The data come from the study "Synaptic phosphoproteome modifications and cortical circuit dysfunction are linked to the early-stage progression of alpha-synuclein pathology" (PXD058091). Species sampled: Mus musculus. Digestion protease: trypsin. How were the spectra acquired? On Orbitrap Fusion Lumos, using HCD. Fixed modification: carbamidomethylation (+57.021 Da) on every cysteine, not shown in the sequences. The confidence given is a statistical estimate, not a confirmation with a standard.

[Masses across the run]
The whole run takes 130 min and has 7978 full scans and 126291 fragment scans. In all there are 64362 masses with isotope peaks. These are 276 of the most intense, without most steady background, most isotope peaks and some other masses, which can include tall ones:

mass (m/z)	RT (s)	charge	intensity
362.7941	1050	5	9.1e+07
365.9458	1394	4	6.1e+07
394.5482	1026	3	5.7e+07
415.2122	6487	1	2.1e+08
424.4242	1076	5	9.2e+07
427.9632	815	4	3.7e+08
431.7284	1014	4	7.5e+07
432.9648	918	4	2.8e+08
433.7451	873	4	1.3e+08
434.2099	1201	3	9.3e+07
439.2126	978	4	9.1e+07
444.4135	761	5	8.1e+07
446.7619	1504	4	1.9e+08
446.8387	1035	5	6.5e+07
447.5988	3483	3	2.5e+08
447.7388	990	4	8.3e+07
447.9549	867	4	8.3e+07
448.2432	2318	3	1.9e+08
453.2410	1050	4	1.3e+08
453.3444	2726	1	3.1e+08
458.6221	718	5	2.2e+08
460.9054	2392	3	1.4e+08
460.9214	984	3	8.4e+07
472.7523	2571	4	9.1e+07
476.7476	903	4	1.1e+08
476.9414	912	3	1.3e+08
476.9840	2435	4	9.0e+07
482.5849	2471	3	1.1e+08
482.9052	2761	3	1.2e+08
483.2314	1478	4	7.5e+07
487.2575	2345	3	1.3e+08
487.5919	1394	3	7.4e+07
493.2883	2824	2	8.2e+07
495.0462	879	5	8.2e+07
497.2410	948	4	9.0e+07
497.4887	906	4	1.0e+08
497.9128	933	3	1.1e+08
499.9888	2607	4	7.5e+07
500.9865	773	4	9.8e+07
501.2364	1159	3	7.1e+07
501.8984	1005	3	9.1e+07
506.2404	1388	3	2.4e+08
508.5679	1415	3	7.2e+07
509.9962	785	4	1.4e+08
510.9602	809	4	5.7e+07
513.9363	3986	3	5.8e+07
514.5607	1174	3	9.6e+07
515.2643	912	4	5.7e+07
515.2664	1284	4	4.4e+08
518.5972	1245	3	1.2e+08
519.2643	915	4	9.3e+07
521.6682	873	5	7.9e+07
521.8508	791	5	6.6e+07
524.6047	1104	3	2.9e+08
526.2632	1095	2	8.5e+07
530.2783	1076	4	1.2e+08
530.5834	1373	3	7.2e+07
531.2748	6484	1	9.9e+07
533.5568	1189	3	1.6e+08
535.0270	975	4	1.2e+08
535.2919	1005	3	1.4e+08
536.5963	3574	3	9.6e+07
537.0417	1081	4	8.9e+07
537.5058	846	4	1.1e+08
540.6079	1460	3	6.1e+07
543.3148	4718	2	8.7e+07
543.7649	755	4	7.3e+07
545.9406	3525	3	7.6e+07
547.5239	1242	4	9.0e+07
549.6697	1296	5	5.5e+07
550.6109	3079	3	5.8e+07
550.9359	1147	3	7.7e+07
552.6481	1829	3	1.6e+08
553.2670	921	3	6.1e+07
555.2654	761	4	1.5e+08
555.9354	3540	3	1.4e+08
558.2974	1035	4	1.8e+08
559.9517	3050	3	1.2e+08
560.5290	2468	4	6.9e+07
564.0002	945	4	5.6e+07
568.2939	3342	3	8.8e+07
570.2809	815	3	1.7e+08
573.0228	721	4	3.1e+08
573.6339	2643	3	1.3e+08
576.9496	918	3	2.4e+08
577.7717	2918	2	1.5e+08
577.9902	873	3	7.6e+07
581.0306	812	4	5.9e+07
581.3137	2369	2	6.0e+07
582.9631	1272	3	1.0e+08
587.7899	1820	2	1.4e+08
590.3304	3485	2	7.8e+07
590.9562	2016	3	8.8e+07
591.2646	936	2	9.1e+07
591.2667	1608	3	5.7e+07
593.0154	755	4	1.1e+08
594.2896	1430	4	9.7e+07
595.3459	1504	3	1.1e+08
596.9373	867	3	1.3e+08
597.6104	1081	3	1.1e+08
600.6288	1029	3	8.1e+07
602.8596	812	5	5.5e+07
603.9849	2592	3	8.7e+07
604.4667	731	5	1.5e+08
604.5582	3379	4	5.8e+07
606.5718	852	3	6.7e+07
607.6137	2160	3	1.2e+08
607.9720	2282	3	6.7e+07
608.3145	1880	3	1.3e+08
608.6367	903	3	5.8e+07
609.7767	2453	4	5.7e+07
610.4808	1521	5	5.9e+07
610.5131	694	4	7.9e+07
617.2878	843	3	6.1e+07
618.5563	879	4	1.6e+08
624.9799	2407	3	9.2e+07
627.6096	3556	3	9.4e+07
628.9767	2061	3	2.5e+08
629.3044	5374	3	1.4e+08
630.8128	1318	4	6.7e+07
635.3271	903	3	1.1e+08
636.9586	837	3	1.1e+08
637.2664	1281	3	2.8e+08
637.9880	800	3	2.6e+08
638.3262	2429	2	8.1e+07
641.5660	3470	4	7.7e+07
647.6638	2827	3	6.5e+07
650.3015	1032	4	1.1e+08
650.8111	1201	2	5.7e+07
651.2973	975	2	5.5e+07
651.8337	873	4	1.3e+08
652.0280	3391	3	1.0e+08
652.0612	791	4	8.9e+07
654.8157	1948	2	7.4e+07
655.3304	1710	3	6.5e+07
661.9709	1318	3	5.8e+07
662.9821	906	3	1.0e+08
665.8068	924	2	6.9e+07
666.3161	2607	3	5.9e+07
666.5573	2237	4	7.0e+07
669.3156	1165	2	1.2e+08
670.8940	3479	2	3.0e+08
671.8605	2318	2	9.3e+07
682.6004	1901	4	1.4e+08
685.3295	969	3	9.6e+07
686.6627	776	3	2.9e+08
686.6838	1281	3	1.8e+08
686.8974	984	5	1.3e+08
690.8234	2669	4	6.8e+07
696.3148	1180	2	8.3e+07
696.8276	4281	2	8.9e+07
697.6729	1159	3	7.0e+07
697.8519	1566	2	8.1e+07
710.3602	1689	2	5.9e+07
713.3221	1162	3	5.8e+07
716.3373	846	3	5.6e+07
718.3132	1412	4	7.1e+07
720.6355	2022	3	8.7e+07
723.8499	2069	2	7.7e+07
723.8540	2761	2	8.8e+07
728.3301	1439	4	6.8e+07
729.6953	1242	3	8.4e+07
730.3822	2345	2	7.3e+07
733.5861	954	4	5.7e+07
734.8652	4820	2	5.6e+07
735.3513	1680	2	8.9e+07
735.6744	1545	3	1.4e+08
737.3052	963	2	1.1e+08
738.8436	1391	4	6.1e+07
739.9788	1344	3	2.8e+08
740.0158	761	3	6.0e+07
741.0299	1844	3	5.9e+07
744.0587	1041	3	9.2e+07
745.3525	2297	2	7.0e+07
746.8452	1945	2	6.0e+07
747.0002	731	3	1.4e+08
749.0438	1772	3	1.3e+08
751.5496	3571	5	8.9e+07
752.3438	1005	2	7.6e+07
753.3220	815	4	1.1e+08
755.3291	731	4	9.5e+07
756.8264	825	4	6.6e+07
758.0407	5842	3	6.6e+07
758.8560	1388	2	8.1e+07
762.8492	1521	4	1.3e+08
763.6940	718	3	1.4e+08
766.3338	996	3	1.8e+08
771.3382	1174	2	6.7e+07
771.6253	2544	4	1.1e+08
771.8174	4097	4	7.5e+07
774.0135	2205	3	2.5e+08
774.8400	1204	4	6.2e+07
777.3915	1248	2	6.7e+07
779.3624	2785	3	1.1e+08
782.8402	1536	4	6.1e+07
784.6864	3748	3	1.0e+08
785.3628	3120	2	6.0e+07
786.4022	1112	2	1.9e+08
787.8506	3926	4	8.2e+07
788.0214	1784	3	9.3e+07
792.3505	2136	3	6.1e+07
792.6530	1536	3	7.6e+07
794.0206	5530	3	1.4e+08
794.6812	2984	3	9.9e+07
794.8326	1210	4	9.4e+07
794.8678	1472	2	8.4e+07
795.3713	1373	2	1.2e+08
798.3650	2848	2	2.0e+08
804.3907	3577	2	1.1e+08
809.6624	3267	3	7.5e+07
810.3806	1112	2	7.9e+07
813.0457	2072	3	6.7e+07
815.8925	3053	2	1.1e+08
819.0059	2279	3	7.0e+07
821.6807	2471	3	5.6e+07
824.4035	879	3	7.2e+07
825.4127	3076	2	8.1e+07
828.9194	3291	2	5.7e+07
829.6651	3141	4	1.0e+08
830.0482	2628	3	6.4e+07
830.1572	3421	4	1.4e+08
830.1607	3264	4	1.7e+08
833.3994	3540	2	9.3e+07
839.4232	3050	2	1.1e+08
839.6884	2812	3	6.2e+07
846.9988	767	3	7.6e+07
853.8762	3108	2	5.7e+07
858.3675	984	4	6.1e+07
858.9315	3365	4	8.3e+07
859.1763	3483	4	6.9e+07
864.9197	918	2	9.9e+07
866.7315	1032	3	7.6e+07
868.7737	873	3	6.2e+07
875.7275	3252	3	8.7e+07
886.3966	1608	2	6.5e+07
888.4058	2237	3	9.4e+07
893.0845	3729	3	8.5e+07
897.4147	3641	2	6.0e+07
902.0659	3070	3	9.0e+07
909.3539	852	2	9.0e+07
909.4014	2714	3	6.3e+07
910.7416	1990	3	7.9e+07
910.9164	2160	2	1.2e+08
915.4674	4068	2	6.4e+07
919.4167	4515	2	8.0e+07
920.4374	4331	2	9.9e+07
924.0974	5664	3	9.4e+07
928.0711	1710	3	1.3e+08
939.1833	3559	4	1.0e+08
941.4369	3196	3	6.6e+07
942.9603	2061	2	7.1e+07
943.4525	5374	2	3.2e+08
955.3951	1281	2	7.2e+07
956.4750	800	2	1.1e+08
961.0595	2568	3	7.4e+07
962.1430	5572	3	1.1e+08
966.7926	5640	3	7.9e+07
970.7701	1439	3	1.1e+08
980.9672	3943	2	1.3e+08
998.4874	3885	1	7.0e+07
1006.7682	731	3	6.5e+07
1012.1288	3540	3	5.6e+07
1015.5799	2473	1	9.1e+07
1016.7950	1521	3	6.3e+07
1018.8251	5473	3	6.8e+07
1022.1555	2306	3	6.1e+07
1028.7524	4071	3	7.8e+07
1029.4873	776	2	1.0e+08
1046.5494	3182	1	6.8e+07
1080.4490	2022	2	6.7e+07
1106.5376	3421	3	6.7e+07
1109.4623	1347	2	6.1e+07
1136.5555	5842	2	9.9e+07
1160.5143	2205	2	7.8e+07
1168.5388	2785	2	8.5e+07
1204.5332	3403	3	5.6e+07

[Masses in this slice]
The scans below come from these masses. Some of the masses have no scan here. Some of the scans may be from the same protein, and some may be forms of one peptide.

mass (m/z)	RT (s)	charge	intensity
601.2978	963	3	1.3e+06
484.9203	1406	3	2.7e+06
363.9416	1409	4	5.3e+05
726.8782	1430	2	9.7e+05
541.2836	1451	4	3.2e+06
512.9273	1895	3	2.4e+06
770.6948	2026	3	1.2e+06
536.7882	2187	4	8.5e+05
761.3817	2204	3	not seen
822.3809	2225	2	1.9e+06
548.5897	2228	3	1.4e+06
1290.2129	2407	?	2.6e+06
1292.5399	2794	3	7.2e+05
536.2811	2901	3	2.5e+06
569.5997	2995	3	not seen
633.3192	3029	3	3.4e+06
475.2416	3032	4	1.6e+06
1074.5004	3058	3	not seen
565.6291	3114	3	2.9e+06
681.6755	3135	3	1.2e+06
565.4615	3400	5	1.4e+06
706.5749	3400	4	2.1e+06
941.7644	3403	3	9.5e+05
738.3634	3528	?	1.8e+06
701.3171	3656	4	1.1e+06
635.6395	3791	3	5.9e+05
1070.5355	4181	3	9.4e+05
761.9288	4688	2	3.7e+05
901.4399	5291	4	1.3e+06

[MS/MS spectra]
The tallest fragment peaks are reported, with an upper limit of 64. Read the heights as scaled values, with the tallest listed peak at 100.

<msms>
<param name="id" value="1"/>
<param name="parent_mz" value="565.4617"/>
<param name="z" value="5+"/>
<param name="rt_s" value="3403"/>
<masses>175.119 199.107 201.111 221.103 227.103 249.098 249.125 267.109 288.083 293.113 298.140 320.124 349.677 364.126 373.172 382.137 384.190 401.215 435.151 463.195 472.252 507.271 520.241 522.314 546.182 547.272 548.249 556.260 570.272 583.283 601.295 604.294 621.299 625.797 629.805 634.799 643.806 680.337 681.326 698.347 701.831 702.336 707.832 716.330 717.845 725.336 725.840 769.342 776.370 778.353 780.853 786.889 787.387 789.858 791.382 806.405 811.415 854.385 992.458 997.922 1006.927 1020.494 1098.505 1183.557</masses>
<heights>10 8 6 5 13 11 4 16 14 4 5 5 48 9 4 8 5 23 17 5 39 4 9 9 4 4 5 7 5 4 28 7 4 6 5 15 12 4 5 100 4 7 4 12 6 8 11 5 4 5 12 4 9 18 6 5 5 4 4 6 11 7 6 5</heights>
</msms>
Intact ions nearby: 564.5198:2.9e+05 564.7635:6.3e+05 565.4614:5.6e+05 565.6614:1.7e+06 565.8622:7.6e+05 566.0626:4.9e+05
Ions assigned: 175.119 is y1+; 199.107 is internal PE-CO; 201.111 is y3++; 227.103 is internal PE; 249.098 is b2-H2O+; 249.125 is internal TF; 267.109 is b2+; 288.083 is internal GDD; 293.113 is internal YE; 298.140 is internal PEA; 320.124 is internal FGD; 349.677 is y6++; 364.126 is b3-H2O+; 373.172 is internal KED; 382.137 is b3+; 384.190 is y3-NH3+; 401.215 is y3+; 435.151 is internal FGDD; 463.195 is b4-H2O+; 472.252 is y4+; 570.272 is b10++; 583.283 is y5-H2O+; 601.295 is y5+; 634.799 is b11-H2O++; 643.806 is b11++; 680.337 is y6-H2O+; 681.326 is y6-NH3+; 698.347 is y6+; 716.330 is b12-H2O++; 725.336 is b12++; 725.840 is b12++ 13C; 769.342 is y13++; 780.853 is b13-H2O++; 789.858 is b13++; 854.385 is b14-H2O++; 997.922 is b17-H2O++; 1006.927 is b17++; 1098.505 is y10+
Candidates, best first: {"EHDVKKEDGTFYEFGDDIPEAPER": "confident"}
Protein: Asparagine--tRNA ligase, cytoplasmic (Nars1, Q8BP47)

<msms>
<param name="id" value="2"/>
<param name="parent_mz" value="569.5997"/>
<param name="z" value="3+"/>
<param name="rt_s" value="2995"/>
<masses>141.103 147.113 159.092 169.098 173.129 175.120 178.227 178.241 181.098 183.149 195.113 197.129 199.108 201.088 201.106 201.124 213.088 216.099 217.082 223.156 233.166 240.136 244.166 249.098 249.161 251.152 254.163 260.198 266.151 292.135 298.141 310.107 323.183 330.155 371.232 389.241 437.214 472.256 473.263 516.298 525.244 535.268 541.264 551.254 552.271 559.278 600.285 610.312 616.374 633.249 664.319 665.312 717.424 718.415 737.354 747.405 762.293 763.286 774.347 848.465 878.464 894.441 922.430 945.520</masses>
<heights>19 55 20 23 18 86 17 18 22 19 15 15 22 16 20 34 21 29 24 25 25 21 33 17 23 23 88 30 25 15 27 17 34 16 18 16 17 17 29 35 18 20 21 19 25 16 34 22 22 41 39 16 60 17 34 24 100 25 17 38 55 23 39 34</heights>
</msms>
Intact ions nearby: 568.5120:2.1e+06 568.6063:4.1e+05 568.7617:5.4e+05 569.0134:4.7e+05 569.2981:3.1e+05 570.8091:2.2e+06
Ions assigned: 147.113 is y1+; 254.163 is b2+; 260.198 is y2+; 323.183 is b3-H3PO4+; 330.155 is internal PMT; 371.232 is y3-H2O+; 389.241 is y3+; 473.263 is y8++; 535.268 is b5-H3PO4+; 616.374 is y5+; 633.249 is b5+; 664.319 is b6-H3PO4+; 717.424 is y6+; 762.293 is b6+; 848.465 is y7+; 945.520 is y8+
Candidates, best first: {"RPS(+79.97)PDEPMTNLELK": "confident"}
Protein: Cysteine and histidine-rich domain-containing protein 1 (Chordc1, Q9D1P4)

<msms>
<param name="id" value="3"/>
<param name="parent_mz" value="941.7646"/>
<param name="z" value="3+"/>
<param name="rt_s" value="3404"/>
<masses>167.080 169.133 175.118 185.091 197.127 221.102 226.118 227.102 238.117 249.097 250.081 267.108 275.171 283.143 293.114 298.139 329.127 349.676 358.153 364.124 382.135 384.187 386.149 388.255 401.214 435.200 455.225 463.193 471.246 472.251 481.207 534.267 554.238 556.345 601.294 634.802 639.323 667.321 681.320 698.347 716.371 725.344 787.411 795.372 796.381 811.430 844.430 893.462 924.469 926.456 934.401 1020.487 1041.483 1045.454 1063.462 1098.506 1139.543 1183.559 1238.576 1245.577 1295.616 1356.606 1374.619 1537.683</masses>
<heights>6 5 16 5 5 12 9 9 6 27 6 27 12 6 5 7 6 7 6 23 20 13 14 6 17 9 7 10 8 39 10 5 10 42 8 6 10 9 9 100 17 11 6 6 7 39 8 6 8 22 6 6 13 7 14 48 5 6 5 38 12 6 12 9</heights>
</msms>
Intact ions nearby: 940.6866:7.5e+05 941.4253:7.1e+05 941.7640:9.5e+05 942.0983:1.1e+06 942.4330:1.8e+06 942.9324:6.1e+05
Same neutral mass as scan 1, in a different charge state and at about the same time. The peaks in common include scan 1's b12++, y1+, y3+, y4+, y5+, y6+, y6++ and y10+.
Ions assigned: 175.118 is y1+; 227.102 is internal PE; 249.097 is b2-H2O+; 267.108 is b2+; 293.114 is internal YE; 298.139 is internal PEA; 349.676 is y6++; 364.124 is b3-H2O+; 382.135 is b3+; 384.187 is y3-NH3+; 401.214 is y3+; 455.225 is y4-NH3+; 463.193 is b4-H2O+; 472.251 is y4+; 481.207 is b4+; 601.294 is y5+; 634.802 is b11-H2O++; 681.320 is y6-NH3+; 698.347 is y6+; 725.344 is b12++; 811.430 is y7+; 926.456 is y8+; 1041.483 is y9+; 1063.462 is b18++; 1098.506 is y10+; 1139.543 is b10+; 1245.577 is y11+; 1356.606 is y12-H2O+; 1374.619 is y12+; 1537.683 is y13+
Candidates, best first: {"EHDVKKEDGTFYEFGDDIPEAPER": "confident"}
Protein: Asparagine--tRNA ligase, cytoplasmic (Nars1, Q8BP47)

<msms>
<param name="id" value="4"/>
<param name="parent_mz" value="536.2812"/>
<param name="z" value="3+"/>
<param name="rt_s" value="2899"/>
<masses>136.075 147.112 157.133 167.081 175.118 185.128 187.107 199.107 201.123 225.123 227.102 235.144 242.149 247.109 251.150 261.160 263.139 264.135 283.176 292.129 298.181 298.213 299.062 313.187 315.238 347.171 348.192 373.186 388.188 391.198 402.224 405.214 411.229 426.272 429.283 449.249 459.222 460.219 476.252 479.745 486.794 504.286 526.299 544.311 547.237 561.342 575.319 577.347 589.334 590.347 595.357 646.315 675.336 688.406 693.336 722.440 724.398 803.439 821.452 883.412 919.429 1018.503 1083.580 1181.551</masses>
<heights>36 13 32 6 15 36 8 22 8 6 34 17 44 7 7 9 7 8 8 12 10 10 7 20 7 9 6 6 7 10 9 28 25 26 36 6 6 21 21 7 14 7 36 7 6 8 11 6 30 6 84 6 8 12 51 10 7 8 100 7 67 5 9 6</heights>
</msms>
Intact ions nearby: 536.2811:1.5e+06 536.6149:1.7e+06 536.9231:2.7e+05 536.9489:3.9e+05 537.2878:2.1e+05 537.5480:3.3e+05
Ions assigned: 136.075 is Y immonium; 147.112 is y1+; 157.133 is a2+; 185.128 is b2+; 199.107 is internal PE-CO; 227.102 is internal PE; 235.144 is internal YV-CO; 242.149 is internal LQ; 263.139 is internal YV; 264.135 is internal QY-CO; 283.176 is internal PGK; 292.129 is internal QY; 298.181 is y6-H3PO4++; 298.213 is b3+; 313.187 is internal ALQ; 347.171 is y6++; 391.198 is internal QYV; 405.214 is internal LQY; 411.229 is y8-H3PO4++; 426.272 is b4+; 429.283 is y4+; 460.219 is y8++; 476.252 is internal ALQY; 504.286 is internal LQYV; 561.342 is a5+; 589.334 is b5+; 595.357 is y6-H3PO4+; 646.315 is y11-H2O++; 688.406 is b6+; 693.336 is y6+; 724.398 is y7-H3PO4+; 821.452 is y8-H3PO4+; 919.429 is y8+; 1018.503 is y9+; 1083.580 is y10-H3PO4+; 1181.551 is y10+
Candidates, best first: {"LALQYVPEPS(+79.97)PGKK": "confident"}
Protein: Synaptotagmin-like protein 2 (Sytl2, A0A5F8MPH5)

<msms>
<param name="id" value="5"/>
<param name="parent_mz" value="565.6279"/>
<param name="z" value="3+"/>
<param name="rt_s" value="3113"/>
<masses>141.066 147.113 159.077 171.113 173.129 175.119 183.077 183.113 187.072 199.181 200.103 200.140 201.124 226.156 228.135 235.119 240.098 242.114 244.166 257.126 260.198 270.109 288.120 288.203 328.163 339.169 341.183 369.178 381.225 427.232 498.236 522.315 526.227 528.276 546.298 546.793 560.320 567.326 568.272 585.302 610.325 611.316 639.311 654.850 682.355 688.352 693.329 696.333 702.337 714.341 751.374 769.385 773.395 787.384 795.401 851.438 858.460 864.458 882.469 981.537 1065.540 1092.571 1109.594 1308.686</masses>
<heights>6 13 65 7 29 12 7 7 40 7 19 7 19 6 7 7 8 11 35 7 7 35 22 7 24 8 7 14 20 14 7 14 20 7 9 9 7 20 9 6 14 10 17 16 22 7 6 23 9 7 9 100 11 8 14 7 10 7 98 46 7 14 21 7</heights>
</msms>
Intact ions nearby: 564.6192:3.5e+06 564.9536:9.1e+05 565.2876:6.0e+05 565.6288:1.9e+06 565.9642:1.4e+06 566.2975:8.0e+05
Ions assigned: 147.113 is y1+; 159.077 is a2+; 171.113 is internal VA; 173.129 is internal TV-CO; 183.113 is internal TV-H2O; 187.072 is b2+; 200.103 is internal AQ; 200.140 is internal QV-CO; 201.124 is internal TV; 226.156 is y2-H2O+; 228.135 is internal QV; 235.119 is internal HP; 244.166 is y2+; 257.126 is internal QQ; 270.109 is b3-H2O+; 288.120 is b3+; 328.163 is internal AQQ; 369.178 is b4-H2O+; 381.225 is y3+; 427.232 is internal VAQQ; 546.298 is y10-H2O++; 546.793 is y10-NH3++; 567.326 is y5+; 568.272 is b6-H2O+; 610.325 is y11-H2O++; 654.850 is y12++; 682.355 is y6+; 696.333 is b7-H2O+; 714.341 is b7+; 751.374 is y7-H2O+; 769.385 is y7+; 795.401 is b8-H2O+; 864.458 is y8-H2O+; 882.469 is y8+; 981.537 is y9+; 1092.571 is y10-NH3+; 1109.594 is y10+; 1308.686 is y12+
Candidates, best first: {"DATVAQQVLSDSVHPK": "confident"}
Protein: ELMO domain-containing protein 1 (Elmod1, Q3V1U8)

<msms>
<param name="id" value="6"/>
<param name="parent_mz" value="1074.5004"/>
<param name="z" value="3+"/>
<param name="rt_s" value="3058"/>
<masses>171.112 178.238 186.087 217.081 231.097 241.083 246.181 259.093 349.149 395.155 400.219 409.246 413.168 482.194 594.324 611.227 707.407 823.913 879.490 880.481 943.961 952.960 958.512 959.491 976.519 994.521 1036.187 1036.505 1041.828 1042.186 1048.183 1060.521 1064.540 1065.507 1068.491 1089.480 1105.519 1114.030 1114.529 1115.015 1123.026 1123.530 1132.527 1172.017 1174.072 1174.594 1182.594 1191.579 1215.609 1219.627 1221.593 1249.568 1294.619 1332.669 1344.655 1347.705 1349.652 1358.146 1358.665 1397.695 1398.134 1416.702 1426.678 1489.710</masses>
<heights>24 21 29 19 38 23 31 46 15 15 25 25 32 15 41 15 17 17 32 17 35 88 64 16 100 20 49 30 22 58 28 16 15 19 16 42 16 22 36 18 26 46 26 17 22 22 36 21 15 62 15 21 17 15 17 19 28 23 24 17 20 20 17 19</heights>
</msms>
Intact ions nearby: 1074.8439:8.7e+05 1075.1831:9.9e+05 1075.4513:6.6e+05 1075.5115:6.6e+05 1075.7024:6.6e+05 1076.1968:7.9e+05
Ions assigned: 171.112 is internal IG; 186.087 is internal GQ; 217.081 is internal SE; 231.097 is a2+; 241.083 is b2-H2O+; 246.181 is y2+; 259.093 is b2+; 349.149 is internal GQY; 400.219 is internal TIGQ; 409.246 is y3+; 413.168 is b4-H2O+; 594.324 is y5+; 707.407 is y6+; 879.490 is y8+; 952.960 is b19-H3PO4++; 976.519 is y9-H2O+; 994.521 is y9+; 1065.507 is b21-H3PO4++; 1123.026 is b22-H3PO4++; 1123.530 is b22-H3PO4++ 13C; 1172.017 is b22++; 1174.072 is y22-H2O++; 1219.627 is y11+; 1358.146 is b27-H3PO4++; 1398.134 is b27-H2O++
Candidates, best first: {"EEATSELPGAERPGRPASS(+79.97)PQDATIGQYVK": "likely", "EEATSELPGAERPGRPAS(+79.97)SPQDATIGQYVK": "unlikely"}
The site of the modification is ambiguous.
Protein: KN motif and ankyrin repeat domain-containing protein 4 (Kank4, Q6P9J5)

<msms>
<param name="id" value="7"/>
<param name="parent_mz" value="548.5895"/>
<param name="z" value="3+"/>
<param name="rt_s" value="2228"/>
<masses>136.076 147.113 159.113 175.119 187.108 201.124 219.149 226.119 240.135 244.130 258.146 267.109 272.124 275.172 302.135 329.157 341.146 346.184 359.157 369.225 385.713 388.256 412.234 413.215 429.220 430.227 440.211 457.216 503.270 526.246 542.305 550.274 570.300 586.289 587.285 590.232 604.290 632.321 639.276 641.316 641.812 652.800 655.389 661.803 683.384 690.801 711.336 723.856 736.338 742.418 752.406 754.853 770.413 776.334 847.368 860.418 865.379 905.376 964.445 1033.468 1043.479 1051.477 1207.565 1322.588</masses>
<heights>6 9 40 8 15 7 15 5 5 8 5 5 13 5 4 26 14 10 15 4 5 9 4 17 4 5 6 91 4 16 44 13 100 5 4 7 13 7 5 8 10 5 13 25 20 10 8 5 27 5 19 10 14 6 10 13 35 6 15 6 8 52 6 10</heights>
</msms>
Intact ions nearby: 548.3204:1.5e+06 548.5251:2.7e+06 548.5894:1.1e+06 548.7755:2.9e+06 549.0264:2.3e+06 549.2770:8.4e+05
Ions assigned: 147.113 is y1+; 201.124 is y2-NH3+; 219.149 is a2+; 258.146 is y3-NH3+; 275.172 is y3+; 388.256 is y4+; 586.289 is y11-H3PO4++; 632.321 is y6+; 690.801 is y12-NH3++; 723.856 is y13-H3PO4++; 860.418 is y8+
Candidates, best first: {"VFQKNS(+79.97)PMEDLGAK": "probable"}
Protein: TBC1 domain family member 9B (Tbc1d9b, Q5SVR0)

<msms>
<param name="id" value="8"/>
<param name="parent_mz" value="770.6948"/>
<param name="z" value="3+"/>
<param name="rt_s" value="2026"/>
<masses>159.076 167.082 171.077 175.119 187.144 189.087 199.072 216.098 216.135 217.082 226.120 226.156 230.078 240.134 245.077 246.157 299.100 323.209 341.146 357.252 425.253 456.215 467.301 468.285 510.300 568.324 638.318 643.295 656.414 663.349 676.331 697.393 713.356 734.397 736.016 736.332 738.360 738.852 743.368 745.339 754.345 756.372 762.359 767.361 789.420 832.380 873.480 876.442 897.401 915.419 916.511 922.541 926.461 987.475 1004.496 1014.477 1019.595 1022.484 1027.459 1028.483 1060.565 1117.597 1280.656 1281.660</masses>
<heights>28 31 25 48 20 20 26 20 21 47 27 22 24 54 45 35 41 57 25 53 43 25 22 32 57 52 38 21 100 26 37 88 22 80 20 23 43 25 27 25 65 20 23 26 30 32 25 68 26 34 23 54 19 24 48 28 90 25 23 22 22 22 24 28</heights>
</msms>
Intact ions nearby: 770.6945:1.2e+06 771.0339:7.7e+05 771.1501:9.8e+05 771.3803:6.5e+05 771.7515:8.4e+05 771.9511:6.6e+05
Ions assigned: 217.082 is a2+; 245.077 is b2+; 676.331 is y5+; 789.420 is y6+; 876.442 is y7+; 987.475 is y8-NH3+; 1004.496 is y8+; 1117.597 is y9+; 1280.656 is y10+; 1281.660 is y10+ 13C
Candidates, best first: {"DESQEGKQQYLQSIEDREK": "probable"}
Protein: Succinate dehydrogenase [ubiquinone] iron-sulfur subunit, mitochondrial (Sdhb, Q9CQA3)

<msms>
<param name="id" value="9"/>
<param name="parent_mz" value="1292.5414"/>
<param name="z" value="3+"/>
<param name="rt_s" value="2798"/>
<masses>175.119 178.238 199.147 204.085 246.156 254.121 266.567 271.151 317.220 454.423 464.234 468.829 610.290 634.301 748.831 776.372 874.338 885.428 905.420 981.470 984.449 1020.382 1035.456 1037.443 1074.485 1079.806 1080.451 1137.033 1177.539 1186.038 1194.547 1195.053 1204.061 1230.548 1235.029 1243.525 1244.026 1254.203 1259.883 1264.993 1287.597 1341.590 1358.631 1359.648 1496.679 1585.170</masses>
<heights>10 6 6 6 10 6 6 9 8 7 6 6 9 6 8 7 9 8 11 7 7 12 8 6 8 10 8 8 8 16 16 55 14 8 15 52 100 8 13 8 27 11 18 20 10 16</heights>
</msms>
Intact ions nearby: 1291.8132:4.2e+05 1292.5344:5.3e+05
Ions assigned: 175.119 is y1+; 246.156 is y2+; 610.290 is b6-H3PO4+; 634.301 is y6+; 776.372 is y8+; 874.338 is b8-H2O+; 905.420 is y9+; 1287.597 is y13+; 1341.590 is y26++; 1358.631 is y14+
Candidates, best first: {"DAKPES(+79.97)PSEGN(+0.98)GVNSSENQNQEHAGPVEEAAGAMEAR as its M+1 isotope": "likely"}
Protein: E3 ubiquitin-protein ligase HECW1 (Hecw1, Q8K4P8), if the peptide is right

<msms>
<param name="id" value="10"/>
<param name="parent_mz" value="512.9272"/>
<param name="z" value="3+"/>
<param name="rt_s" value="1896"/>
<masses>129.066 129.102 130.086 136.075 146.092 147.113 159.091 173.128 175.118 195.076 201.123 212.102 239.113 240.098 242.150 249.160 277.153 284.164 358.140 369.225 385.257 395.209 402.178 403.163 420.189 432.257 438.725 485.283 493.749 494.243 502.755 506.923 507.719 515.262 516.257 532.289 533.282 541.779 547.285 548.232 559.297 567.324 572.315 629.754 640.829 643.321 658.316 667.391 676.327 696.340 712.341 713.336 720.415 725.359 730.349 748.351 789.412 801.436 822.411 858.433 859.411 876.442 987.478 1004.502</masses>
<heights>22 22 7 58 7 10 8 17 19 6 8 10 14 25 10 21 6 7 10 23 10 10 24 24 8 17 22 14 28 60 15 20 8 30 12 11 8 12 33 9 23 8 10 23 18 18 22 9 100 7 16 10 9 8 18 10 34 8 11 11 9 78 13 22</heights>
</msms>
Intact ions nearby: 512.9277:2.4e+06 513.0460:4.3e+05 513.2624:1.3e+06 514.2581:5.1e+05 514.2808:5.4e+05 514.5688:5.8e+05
Against scan 8, the neutral mass is about 773.30 Da lighter. Shared peaks include that scan's y5+, y6+, y7+ and y8+.
Ions assigned: 129.102 is y1-H2O+; 130.086 is y1-NH3+; 136.075 is Y immonium; 147.113 is y1+; 173.128 is internal SI-CO; 201.123 is internal SI; 239.113 is b2-H2O+; 240.098 is b2-NH3+; 242.150 is internal LQ; 249.160 is internal YL-CO; 277.153 is internal YL; 395.209 is y6++; 402.178 is b3-H2O+; 403.163 is b3-NH3+; 420.189 is b3+; 432.257 is y3+; 438.725 is y7++; 493.749 is y8-H2O++; 494.243 is y8-NH3++; 502.755 is y8++; 506.923 is precursor-H2O+++; 515.262 is b4-H2O+; 547.285 is y4+; 559.297 is y9++; 640.829 is y10++; 643.321 is b5-H2O+; 658.316 is y5-H2O+; 676.327 is y5+; 696.340 is y11-NH3++; 730.349 is b6-H2O+; 789.412 is y6+; 858.433 is y7-H2O+; 859.411 is y7-NH3+; 876.442 is y7+; 987.478 is y8-NH3+; 1004.502 is y8+
Candidates, best first: {"QQYLQSIEDREK": "confident"}
Protein: Succinate dehydrogenase [ubiquinone] iron-sulfur subunit, mitochondrial (Sdhb, Q9CQA3)

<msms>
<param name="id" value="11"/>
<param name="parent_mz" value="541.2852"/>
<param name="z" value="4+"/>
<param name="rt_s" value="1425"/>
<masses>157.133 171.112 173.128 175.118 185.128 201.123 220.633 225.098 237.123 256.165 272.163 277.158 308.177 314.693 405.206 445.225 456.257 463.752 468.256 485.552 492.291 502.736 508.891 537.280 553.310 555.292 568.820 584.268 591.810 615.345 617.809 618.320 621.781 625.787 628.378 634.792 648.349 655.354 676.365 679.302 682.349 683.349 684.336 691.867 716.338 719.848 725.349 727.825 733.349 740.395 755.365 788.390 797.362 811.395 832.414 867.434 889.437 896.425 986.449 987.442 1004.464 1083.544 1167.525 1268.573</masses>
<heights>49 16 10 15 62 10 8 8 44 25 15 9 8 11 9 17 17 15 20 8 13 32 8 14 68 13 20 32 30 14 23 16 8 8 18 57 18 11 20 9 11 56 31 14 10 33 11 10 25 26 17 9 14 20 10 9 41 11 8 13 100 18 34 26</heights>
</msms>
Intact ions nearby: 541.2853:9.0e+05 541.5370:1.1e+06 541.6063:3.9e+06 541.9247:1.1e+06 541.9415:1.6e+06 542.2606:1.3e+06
Ions assigned: 175.118 is y1+; 277.158 is y5++; 456.257 is y4+; 468.256 is b4+; 537.280 is b15+++; 553.310 is y5+; 555.292 is b5+; 591.810 is y11++; 648.349 is y12++; 655.354 is a6+; 676.365 is b13++; 682.349 is y6+; 683.349 is b6+; 691.867 is y13++; 740.395 is y14++; 811.395 is y7+; 867.434 is b8+; 1083.544 is y10+
Candidates, best first: {"DRPVSQPSLVGSKEEPPPSR": "confident"}
Protein: Serine/threonine-protein kinase WNK1 (Wnk1, P83741)

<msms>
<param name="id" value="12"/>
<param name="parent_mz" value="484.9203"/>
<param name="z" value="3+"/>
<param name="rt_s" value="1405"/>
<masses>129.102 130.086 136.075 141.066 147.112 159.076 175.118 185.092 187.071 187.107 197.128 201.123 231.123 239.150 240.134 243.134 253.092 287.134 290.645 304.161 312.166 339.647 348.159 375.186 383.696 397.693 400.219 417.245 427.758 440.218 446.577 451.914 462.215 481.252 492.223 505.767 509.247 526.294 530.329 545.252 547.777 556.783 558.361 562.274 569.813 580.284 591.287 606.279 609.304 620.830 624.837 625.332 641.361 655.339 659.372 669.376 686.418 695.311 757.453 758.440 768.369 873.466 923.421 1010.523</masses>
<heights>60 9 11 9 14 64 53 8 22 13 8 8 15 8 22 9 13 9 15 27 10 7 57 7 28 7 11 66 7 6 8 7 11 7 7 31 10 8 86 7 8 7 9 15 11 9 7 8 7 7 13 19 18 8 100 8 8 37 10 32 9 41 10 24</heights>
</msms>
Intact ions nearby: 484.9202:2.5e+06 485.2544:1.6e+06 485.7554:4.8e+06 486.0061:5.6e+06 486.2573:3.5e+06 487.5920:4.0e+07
Ions assigned: 159.076 is a2+; 175.118 is y1+; 187.071 is b2+; 243.134 is internal EL; 253.092 is internal HD; 287.134 is a3+; 290.645 is b5++; 304.161 is y2+; 339.647 is b6-NH3++; 348.159 is b6++; 397.693 is b7++; 400.219 is y3-NH3+; 417.245 is y3+; 446.577 is y11+++; 462.215 is b8++; 505.767 is y8++; 509.247 is internal QKHD; 530.329 is y4+; 562.274 is b5-H2O+; 569.813 is y9++; 580.284 is b5+; 624.837 is y10-H2O++; 625.332 is y10-NH3++; 641.361 is y5-H2O+; 659.372 is y5+; 695.311 is b6+; 758.440 is y6+; 873.466 is y7+; 923.421 is b8+; 1010.523 is y8+
Candidates, best first: {"DAQKHDVELLER": "confident"}
Protein: Aspartate beta-hydroxylase domain-containing protein 2 (Asphd2, Q80VP9)

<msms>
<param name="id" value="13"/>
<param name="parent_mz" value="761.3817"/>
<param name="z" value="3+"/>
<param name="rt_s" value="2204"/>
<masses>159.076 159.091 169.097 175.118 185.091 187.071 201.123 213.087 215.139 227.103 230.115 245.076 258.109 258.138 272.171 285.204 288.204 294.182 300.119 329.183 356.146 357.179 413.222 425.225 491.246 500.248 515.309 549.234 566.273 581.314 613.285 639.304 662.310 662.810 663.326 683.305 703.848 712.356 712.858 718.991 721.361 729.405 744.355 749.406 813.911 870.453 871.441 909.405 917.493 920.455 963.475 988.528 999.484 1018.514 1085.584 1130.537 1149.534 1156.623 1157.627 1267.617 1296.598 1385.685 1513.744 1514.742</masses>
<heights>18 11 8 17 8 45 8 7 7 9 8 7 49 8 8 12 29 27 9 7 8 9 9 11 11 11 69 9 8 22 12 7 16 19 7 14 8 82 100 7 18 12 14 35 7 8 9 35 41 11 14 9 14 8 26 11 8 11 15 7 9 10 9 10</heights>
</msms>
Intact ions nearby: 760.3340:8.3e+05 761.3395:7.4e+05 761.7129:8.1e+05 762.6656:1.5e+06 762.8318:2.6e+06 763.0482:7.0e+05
Ions assigned: 159.076 is a2+; 175.118 is y1+; 187.071 is b2+; 230.115 is a3+; 258.109 is b3+; 300.119 is internal SPD; 329.183 is a4+; 357.179 is b4+; 413.222 is y3+; 581.314 is y5+; 749.406 is y7+; 813.911 is y18++; 871.441 is y19++; 917.493 is y9+; 963.475 is y21++; 988.528 is y10+; 1085.584 is y11+; 1156.623 is y12+; 1157.627 is y12+ 13C; 1385.685 is y15+; 1513.744 is y17+; 1514.742 is y17+ 13C
Candidates, best first: {"DAAVSPDLGAGGDAPAPAPAPAHTR": "confident"}
Protein: Diacylglycerol O-acyltransferase 1 (Dgat1, Q9Z2A7)

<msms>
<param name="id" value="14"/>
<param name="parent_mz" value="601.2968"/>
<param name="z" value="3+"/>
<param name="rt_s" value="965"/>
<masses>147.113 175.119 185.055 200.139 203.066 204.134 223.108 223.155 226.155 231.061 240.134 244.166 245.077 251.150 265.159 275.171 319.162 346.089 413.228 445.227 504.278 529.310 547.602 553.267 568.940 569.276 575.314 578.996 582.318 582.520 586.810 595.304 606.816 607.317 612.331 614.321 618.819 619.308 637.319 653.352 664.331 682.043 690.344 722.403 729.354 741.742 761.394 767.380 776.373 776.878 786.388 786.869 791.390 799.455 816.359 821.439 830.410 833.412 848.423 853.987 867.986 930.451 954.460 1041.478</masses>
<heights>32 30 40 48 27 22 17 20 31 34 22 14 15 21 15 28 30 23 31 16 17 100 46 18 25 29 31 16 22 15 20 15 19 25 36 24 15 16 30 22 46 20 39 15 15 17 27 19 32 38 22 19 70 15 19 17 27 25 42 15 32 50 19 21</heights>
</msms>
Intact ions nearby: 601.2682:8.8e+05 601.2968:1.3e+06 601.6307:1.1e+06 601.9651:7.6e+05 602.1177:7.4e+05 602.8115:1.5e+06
Ions assigned: 147.113 is y1+; 504.278 is y4+; 575.314 is y5+; 614.321 is b7+; 690.344 is y6+; 761.394 is b8+; 786.869 is y15++; 791.390 is y7+; 830.410 is b9-H2O+; 848.423 is b9+; 954.460 is y8+; 1041.478 is y9+
Candidates, best first: {"KTGQAAGFSYTDANKN(+0.98)K": "possible", "KTGQAAGFSYTDAN(+0.98)KNK": "unlikely"}
The site of the modification is ambiguous.
Protein: Cytochrome c, somatic (Cycs, P62897), if the peptide is right

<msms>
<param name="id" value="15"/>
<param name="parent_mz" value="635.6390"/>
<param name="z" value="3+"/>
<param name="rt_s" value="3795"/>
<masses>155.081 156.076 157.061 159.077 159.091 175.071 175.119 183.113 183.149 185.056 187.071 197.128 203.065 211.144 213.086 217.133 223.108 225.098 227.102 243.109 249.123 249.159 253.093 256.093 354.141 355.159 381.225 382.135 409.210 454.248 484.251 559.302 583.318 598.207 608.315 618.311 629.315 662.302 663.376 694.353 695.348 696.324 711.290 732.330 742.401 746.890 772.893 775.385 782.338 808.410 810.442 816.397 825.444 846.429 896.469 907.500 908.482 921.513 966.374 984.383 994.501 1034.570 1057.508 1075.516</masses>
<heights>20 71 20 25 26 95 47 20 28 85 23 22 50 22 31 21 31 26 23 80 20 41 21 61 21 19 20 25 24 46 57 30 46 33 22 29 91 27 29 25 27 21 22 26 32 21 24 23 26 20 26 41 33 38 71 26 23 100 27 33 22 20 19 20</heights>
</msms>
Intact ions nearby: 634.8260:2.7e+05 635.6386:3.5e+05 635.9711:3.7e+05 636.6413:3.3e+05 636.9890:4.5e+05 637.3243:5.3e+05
Ions assigned: 156.076 is y1+; 175.071 is a2+; 185.056 is b2-H2O+; 203.065 is b2+; 225.098 is y2-H2O+; 243.109 is y2+; 256.093 is b3-H2O+; 354.141 is y3-NH3+; 382.135 is internal EDH; 484.251 is y4+; 583.318 is y5+; 694.353 is y6-NH3+; 772.893 is y13++; 816.397 is y14++; 921.513 is y8+; 966.374 is b9-H2O+; 984.383 is b9+
Candidates, best first: {"N(+0.98)SASEEDHLPLQVLQSH": "confident"}
Protein: Transient receptor potential cation channel subfamily V member 2 (Trpv2, Q9WTR1)

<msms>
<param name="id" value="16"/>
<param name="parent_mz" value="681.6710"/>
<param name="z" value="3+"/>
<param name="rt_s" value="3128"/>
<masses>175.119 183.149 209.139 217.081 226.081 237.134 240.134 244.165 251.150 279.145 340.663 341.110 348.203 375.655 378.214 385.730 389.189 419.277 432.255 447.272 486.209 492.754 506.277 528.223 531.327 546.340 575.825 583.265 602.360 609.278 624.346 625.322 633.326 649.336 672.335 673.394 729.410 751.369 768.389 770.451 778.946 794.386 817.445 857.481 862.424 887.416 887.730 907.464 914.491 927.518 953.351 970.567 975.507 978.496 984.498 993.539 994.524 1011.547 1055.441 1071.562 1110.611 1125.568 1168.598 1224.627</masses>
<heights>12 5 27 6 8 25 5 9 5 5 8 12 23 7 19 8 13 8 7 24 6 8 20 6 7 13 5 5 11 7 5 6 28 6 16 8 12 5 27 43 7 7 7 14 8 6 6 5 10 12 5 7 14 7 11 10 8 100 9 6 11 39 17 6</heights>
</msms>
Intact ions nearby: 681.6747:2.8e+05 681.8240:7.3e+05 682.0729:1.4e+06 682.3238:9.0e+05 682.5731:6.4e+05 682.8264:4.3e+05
Ions assigned: 175.119 is y1+; 240.134 is internal PAA; 340.663 is b6-H3PO4++; 385.730 is y8++; 389.189 is b7-H3PO4++; 432.255 is y4+; 486.209 is b4-H3PO4+; 528.223 is b9-H2O++; 531.327 is y5+; 583.265 is b5-H3PO4+; 602.360 is y6+; 672.335 is b13-H3PO4++; 673.394 is y7+; 770.451 is y8+; 857.481 is y9+; 970.567 is y10+; 1055.441 is b9-H2O+
Candidates, best first: {"MDRT(+79.97)PPPPTLSPAAVTVGR": "probable"}
Protein: Polyhomeotic-like protein 3 (Phc3, Q8CHP6)

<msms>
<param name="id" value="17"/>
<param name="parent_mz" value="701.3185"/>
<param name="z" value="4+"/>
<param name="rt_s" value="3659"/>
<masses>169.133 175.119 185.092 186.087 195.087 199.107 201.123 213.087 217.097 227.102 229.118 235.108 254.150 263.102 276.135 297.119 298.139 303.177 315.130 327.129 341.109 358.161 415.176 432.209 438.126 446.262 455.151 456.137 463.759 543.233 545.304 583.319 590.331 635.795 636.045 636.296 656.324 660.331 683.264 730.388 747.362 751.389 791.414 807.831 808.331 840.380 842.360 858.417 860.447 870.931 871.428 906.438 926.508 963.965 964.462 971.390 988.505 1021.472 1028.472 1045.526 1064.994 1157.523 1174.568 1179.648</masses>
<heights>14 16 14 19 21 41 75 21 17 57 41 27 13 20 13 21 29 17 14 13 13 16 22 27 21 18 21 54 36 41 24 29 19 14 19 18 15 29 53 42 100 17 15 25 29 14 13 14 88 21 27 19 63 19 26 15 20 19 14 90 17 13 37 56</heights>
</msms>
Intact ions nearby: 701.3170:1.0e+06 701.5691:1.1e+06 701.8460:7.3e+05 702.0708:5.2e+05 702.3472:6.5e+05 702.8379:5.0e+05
Ions assigned: 235.108 is a2+; 254.150 is internal PGV; 263.102 is b2+; 297.119 is internal EAN-H2O; 298.139 is internal PEA; 315.130 is internal EAN; 446.262 is y4+; 463.759 is y8++; 583.319 is y5+; 590.331 is y11++; 635.795 is y23++++; 636.045 is y23++++ 13C; 636.296 is y23++++ 13C2; 730.388 is y6+; 870.931 is y15++; 871.428 is y15++ 13C; 906.438 is y16++; 926.508 is y8+; 963.965 is y17++; 964.462 is y17++ 13C; 1021.472 is y18++; 1064.994 is y19++; 1157.523 is y21++; 1179.648 is y11+
Candidates, best first: {"FDPEANSDDACTYHPGVPVFHDALK": "confident"}
Protein: Cysteine and histidine-rich domain-containing protein 1 (Chordc1, Q9D1P4)
Probably co-isolated: DLEGQLSDLEQR, charge 2, m/z 701.84; its peaks: 175.119 is y1+; 229.118 is b2+; 303.177 is y2+; 358.161 is b3+; 545.304 is y4+; 656.324 is b6+; 660.331 is y5+; 747.362 is y6+; 860.447 is y7+; 988.505 is y8+; 1045.526 is y9+; 1174.568 is y10+

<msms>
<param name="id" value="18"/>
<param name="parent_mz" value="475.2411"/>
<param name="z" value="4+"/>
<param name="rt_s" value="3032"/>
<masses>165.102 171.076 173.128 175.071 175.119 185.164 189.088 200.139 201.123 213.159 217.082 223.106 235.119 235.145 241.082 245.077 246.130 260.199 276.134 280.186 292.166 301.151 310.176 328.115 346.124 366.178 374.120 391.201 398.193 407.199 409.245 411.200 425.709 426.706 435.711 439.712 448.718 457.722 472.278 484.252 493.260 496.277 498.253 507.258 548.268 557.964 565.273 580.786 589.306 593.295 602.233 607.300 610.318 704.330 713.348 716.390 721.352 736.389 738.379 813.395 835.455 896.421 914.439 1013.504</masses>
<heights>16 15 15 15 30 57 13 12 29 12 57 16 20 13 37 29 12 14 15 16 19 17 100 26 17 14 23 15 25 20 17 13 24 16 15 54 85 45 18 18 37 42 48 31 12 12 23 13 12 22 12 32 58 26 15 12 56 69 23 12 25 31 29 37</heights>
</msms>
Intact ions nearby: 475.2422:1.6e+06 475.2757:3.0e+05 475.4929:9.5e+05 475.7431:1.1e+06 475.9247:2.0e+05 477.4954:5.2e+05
Ions assigned: 173.128 is internal TV-CO; 175.071 is a2+; 201.123 is internal TV; 235.119 is internal PH; 276.134 is internal FQ; 292.166 is y2-H2O+; 301.151 is internal NSV; 310.176 is y2+; 398.193 is b7-H2O++; 407.199 is b7++; 409.245 is y3+; 448.718 is b8-H2O++; 457.722 is b8++; 484.252 is y8-NH3++; 496.277 is y4+; 498.253 is b9-H2O++; 507.258 is b9++; 565.273 is b5+; 580.786 is b10++; 593.295 is y5-NH3+; 610.318 is y5+; 721.352 is y6-NH3+; 738.379 is y6+; 813.395 is b7+; 896.421 is b8-H2O+; 914.439 is b8+; 1013.504 is b9+
Candidates, best first: {"DSKPHFTTVFQNSVYK": "confident"}
Protein: Protein C-mannosyl-transferase DPY19L1 (Dpy19l1, A6X919)

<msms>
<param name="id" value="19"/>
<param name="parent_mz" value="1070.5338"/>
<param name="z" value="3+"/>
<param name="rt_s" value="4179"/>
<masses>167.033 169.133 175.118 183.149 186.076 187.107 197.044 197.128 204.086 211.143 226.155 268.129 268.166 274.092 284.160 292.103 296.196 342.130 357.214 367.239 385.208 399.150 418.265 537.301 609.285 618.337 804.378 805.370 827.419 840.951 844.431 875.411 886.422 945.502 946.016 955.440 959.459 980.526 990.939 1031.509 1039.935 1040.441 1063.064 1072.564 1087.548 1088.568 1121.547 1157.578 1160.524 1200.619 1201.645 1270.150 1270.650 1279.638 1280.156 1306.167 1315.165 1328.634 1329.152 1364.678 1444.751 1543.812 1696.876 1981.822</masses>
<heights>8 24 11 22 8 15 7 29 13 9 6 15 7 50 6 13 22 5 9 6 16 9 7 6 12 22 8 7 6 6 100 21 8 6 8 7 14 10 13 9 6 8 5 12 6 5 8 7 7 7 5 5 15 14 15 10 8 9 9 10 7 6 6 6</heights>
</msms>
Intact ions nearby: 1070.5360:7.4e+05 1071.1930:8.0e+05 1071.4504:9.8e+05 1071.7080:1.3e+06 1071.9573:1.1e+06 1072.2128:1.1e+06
Ions assigned: 175.118 is y1+; 268.129 is b3-H2O+; 268.166 is internal VAP; 284.160 is internal SPV; 296.196 is internal PVV; 342.130 is internal DPE; 357.214 is a4+; 385.208 is b4+; 537.301 is b6-H2O+; 618.337 is y5+; 827.419 is y7-NH3+; 844.431 is y7+; 945.502 is y16++; 959.459 is y8+; 1087.548 is y9+; 1200.619 is y10+; 1279.638 is y22++
Candidates, best first: {"TSPVVAPTSEPSS(+79.97)PLHTQLLKDPEPAFQR": "possible", "TSPVVAPTSEPS(+79.97)SPLHTQLLKDPEPAFQR": "unlikely", "TSPVVAPTS(+79.97)EPSSPLHTQLLKDPEPAFQR": "unlikely", "TSPVVAPT(+79.97)SEPSSPLHTQLLKDPEPAFQR": "unlikely"}
The site of the modification is ambiguous.
Protein: SLIT-ROBO Rho GTPase-activating protein 2 (Srgap2, Q91Z67)

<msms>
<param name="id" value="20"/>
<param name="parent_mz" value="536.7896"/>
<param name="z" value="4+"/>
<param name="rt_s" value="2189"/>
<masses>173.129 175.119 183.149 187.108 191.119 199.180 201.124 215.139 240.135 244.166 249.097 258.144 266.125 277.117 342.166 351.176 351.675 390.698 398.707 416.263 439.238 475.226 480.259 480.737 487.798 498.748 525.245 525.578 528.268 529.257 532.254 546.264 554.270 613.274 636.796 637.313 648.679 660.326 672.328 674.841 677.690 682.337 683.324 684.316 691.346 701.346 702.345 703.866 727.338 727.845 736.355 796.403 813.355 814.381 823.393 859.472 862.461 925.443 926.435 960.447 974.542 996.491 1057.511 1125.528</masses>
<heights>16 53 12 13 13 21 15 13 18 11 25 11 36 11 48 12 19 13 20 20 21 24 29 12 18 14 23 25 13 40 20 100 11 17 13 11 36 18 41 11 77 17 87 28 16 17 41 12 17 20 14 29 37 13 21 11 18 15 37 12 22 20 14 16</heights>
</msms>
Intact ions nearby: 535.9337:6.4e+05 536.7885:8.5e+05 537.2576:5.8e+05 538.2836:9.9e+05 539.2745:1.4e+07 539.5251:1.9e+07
Ions assigned: 173.129 is a2+; 175.119 is y1+; 201.124 is b2+; 244.166 is a3+; 351.176 is internal VNH; 416.263 is y4+; 480.737 is y8++; 529.257 is y9++; 648.679 is y17+++; 660.326 is y6+; 677.690 is y18+++; 823.393 is y7+; 960.447 is y8+; 1057.511 is y9+
Candidates, best first: {"LSALRPVVNHPHYEDAGLR": "probable"}
Protein: Protein C-mannosyl-transferase DPY19L1 (Dpy19l1, A6X919)
Probably co-isolated: HQAFEAELHANADR, charge 3, m/z 536.92; its peaks: 266.125 is b2+; 475.226 is y4+; 546.264 is y5+; 613.274 is b5+; 683.324 is y6+; 796.403 is y7+; 813.355 is b7+; 926.435 is b8+; 996.491 is y9+; 1125.528 is y10+

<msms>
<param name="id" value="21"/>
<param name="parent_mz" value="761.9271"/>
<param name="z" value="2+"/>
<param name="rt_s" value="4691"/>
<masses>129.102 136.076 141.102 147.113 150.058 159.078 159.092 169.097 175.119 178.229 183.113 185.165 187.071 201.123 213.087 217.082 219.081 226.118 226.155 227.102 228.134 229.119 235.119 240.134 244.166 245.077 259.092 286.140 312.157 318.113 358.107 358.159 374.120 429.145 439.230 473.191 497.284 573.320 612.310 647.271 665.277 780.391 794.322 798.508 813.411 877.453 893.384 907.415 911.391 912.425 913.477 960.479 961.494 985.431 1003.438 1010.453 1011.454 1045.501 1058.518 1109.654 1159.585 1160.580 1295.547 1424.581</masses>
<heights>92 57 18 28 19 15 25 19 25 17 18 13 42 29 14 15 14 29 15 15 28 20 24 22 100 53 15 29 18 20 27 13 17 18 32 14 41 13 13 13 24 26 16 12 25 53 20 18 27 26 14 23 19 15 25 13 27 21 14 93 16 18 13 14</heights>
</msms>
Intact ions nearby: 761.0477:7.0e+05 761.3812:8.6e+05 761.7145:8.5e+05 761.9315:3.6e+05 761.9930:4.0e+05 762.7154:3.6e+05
Ions assigned: 129.102 is y1-H2O+; 147.113 is y1+; 159.078 is a2+; 187.071 is b2+; 226.155 is y2-H2O+; 244.166 is y2+; 286.140 is b3+; 798.508 is y8+; 1109.654 is y11+
Candidates, best first: {"DAVQPDVLVSLAAPK": "probable"}
Protein: YjeF N-terminal domain-containing protein 3 (Yjefn3, F6W8I0)

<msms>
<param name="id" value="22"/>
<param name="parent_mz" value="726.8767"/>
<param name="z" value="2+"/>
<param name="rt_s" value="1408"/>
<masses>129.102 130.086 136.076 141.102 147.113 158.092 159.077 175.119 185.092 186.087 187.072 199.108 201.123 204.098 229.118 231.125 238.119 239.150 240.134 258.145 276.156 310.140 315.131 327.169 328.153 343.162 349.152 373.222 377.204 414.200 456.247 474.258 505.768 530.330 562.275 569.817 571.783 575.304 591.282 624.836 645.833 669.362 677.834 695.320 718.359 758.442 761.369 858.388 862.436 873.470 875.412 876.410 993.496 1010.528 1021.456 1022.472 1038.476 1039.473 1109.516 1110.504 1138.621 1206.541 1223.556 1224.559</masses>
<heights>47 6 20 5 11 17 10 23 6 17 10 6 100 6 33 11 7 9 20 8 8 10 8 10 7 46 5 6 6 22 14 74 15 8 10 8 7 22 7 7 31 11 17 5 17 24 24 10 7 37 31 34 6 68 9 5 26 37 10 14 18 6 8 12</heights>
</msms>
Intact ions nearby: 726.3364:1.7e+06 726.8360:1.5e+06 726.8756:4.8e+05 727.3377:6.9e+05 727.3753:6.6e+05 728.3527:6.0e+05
Same neutral mass as scan 12, in a different charge state and at about the same time. Recurring here: scan 12's b6+, y1+, y4+, y6+, y7+, y8+, y8++ and y9++.
Ions assigned: 158.092 is y1-NH3+; 159.077 is a2+; 175.119 is y1+; 187.072 is b2+; 315.131 is b3+; 505.768 is y8++; 530.330 is y4+; 562.275 is b5-H2O+; 569.817 is y9++; 575.304 is b10++; 624.836 is y10-H2O++; 669.362 is y11++; 695.320 is b6+; 718.359 is precursor-NH3++; 758.442 is y6+; 873.470 is y7+; 993.496 is y8-NH3+; 1010.528 is y8+; 1138.621 is y9+
Candidates, best first: {"DAQKHDVELLER": "confident"}
Protein: Aspartate beta-hydroxylase domain-containing protein 2 (Asphd2, Q80VP9)

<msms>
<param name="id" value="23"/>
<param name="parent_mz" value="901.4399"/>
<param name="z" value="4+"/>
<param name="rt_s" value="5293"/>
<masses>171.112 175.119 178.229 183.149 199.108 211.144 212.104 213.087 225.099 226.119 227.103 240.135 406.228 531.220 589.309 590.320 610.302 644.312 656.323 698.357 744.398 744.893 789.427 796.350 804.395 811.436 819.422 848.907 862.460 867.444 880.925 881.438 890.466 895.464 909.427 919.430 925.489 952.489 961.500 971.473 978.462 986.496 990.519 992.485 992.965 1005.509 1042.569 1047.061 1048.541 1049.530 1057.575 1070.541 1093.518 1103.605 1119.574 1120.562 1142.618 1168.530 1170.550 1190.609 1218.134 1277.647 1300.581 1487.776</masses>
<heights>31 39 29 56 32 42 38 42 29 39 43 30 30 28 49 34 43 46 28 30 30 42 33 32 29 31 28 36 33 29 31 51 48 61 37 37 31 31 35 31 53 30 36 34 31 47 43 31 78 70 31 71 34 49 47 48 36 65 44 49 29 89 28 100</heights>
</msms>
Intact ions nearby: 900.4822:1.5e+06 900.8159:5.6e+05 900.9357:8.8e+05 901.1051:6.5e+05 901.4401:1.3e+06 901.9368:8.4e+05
Ions assigned: 213.087 is b3-H2O++; 226.119 is internal APG; 406.228 is b8-H3PO4++; 531.220 is internal PMTSN; 589.309 is y5+; 698.357 is b7-H3PO4+; 744.398 is y15++; 744.893 is y15++ 13C; 789.427 is y7+; 796.350 is b7+; 811.436 is b8-H3PO4+; 890.466 is y8+; 895.464 is y19++; 909.427 is b8+; 961.500 is y9+; 971.473 is b9-H3PO4+; 1048.541 is y10+; 1070.541 is b10-H3PO4+; 1119.574 is y11+; 1168.530 is b10+; 1190.609 is y12+; 1277.647 is y13+; 1487.776 is y15+
Candidates, best first: {"KFS(+79.97)APGQLCVPMTSNLGGSTPISAASATSLGHFTK as its M+2 isotope": "probable"}
Protein: Serine/threonine-protein kinase WNK1 (Wnk1, P83741)

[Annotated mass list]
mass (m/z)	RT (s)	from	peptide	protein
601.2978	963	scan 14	KTGQAAGFSYTDANKN(+0.98)K (uncertain)	Cycs, if the peptide is right
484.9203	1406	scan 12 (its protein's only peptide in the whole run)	DAQKHDVELLER	Asphd2 (rests on one peptide)
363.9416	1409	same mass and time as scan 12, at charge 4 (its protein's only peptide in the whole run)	DAQKHDVELLER	Asphd2 (rests on one peptide)
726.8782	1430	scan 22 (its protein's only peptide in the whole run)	DAQKHDVELLER	Asphd2 (rests on one peptide)
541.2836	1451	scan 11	DRPVSQPSLVGSKEEPPPSR	Wnk1
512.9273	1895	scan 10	QQYLQSIEDREK	Sdhb
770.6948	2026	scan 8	DESQEGKQQYLQSIEDREK	Sdhb
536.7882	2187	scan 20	LSALRPVVNHPHYEDAGLR	Dpy19l1
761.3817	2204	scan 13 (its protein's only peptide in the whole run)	DAAVSPDLGAGGDAPAPAPAPAHTR	Dgat1 (rests on one peptide)
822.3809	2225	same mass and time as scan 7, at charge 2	VFQKNS(+79.97)PMEDLGAK	Tbc1d9b
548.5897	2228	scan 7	VFQKNS(+79.97)PMEDLGAK	Tbc1d9b
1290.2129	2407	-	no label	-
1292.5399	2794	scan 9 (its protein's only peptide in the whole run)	DAKPES(+79.97)PSEGN(+0.98)GVNSSENQNQEHAGPVEEAAGAMEAR as its M+1 isotope (uncertain)	Hecw1, if the peptide is right (rests on one peptide)
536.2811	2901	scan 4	LALQYVPEPS(+79.97)PGKK	Sytl2
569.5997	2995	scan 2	RPS(+79.97)PDEPMTNLELK	Chordc1
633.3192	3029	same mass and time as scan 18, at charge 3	DSKPHFTTVFQNSVYK	Dpy19l1
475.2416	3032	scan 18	DSKPHFTTVFQNSVYK	Dpy19l1
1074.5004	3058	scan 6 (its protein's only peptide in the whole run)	EEATSELPGAERPGRPASS(+79.97)PQDATIGQYVK (site uncertain)	Kank4 (rests on one peptide)
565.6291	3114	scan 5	DATVAQQVLSDSVHPK	Elmod1
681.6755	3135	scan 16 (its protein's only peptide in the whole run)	MDRT(+79.97)PPPPTLSPAAVTVGR	Phc3 (rests on one peptide)
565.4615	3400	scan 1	EHDVKKEDGTFYEFGDDIPEAPER	Nars1
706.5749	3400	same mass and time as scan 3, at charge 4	EHDVKKEDGTFYEFGDDIPEAPER	Nars1
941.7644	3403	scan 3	EHDVKKEDGTFYEFGDDIPEAPER	Nars1
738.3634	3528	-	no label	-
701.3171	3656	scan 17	FDPEANSDDACTYHPGVPVFHDALK	Chordc1
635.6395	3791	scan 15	N(+0.98)SASEEDHLPLQVLQSH	Trpv2
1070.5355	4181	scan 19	TSPVVAPTSEPSS(+79.97)PLHTQLLKDPEPAFQR (site uncertain)	Srgap2
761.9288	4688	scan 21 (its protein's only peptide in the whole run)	DAVQPDVLVSLAAPK	Yjefn3 (rests on one peptide)
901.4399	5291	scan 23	KFS(+79.97)APGQLCVPMTSNLGGSTPISAASATSLGHFTK as its M+2 isotope	Wnk1

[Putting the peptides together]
- Scans 2 and 17: 2 peptides of Cysteine and histidine-rich domain-containing protein 1 (Chordc1, Q9D1P4). These scans cover residues 14-38 and 108-121 of its 331 residues.
- Scans 8 and 10: 2 peptides of Succinate dehydrogenase [ubiquinone] iron-sulfur subunit, mitochondrial (Sdhb, Q9CQA3). These scans cover residues 163-181 of its 282 residues.
- Scans 11 and 23: 2 peptides of Serine/threonine-protein kinase WNK1 (Wnk1, P83741). These scans cover residues 161-180 and 2279-2313 of its 2377 residues.
- Scans 18 and 20: 2 peptides of Protein C-mannosyl-transferase DPY19L1 (Dpy19l1, A6X919). These scans cover residues 635-653 and 724-739 of its 746 residues.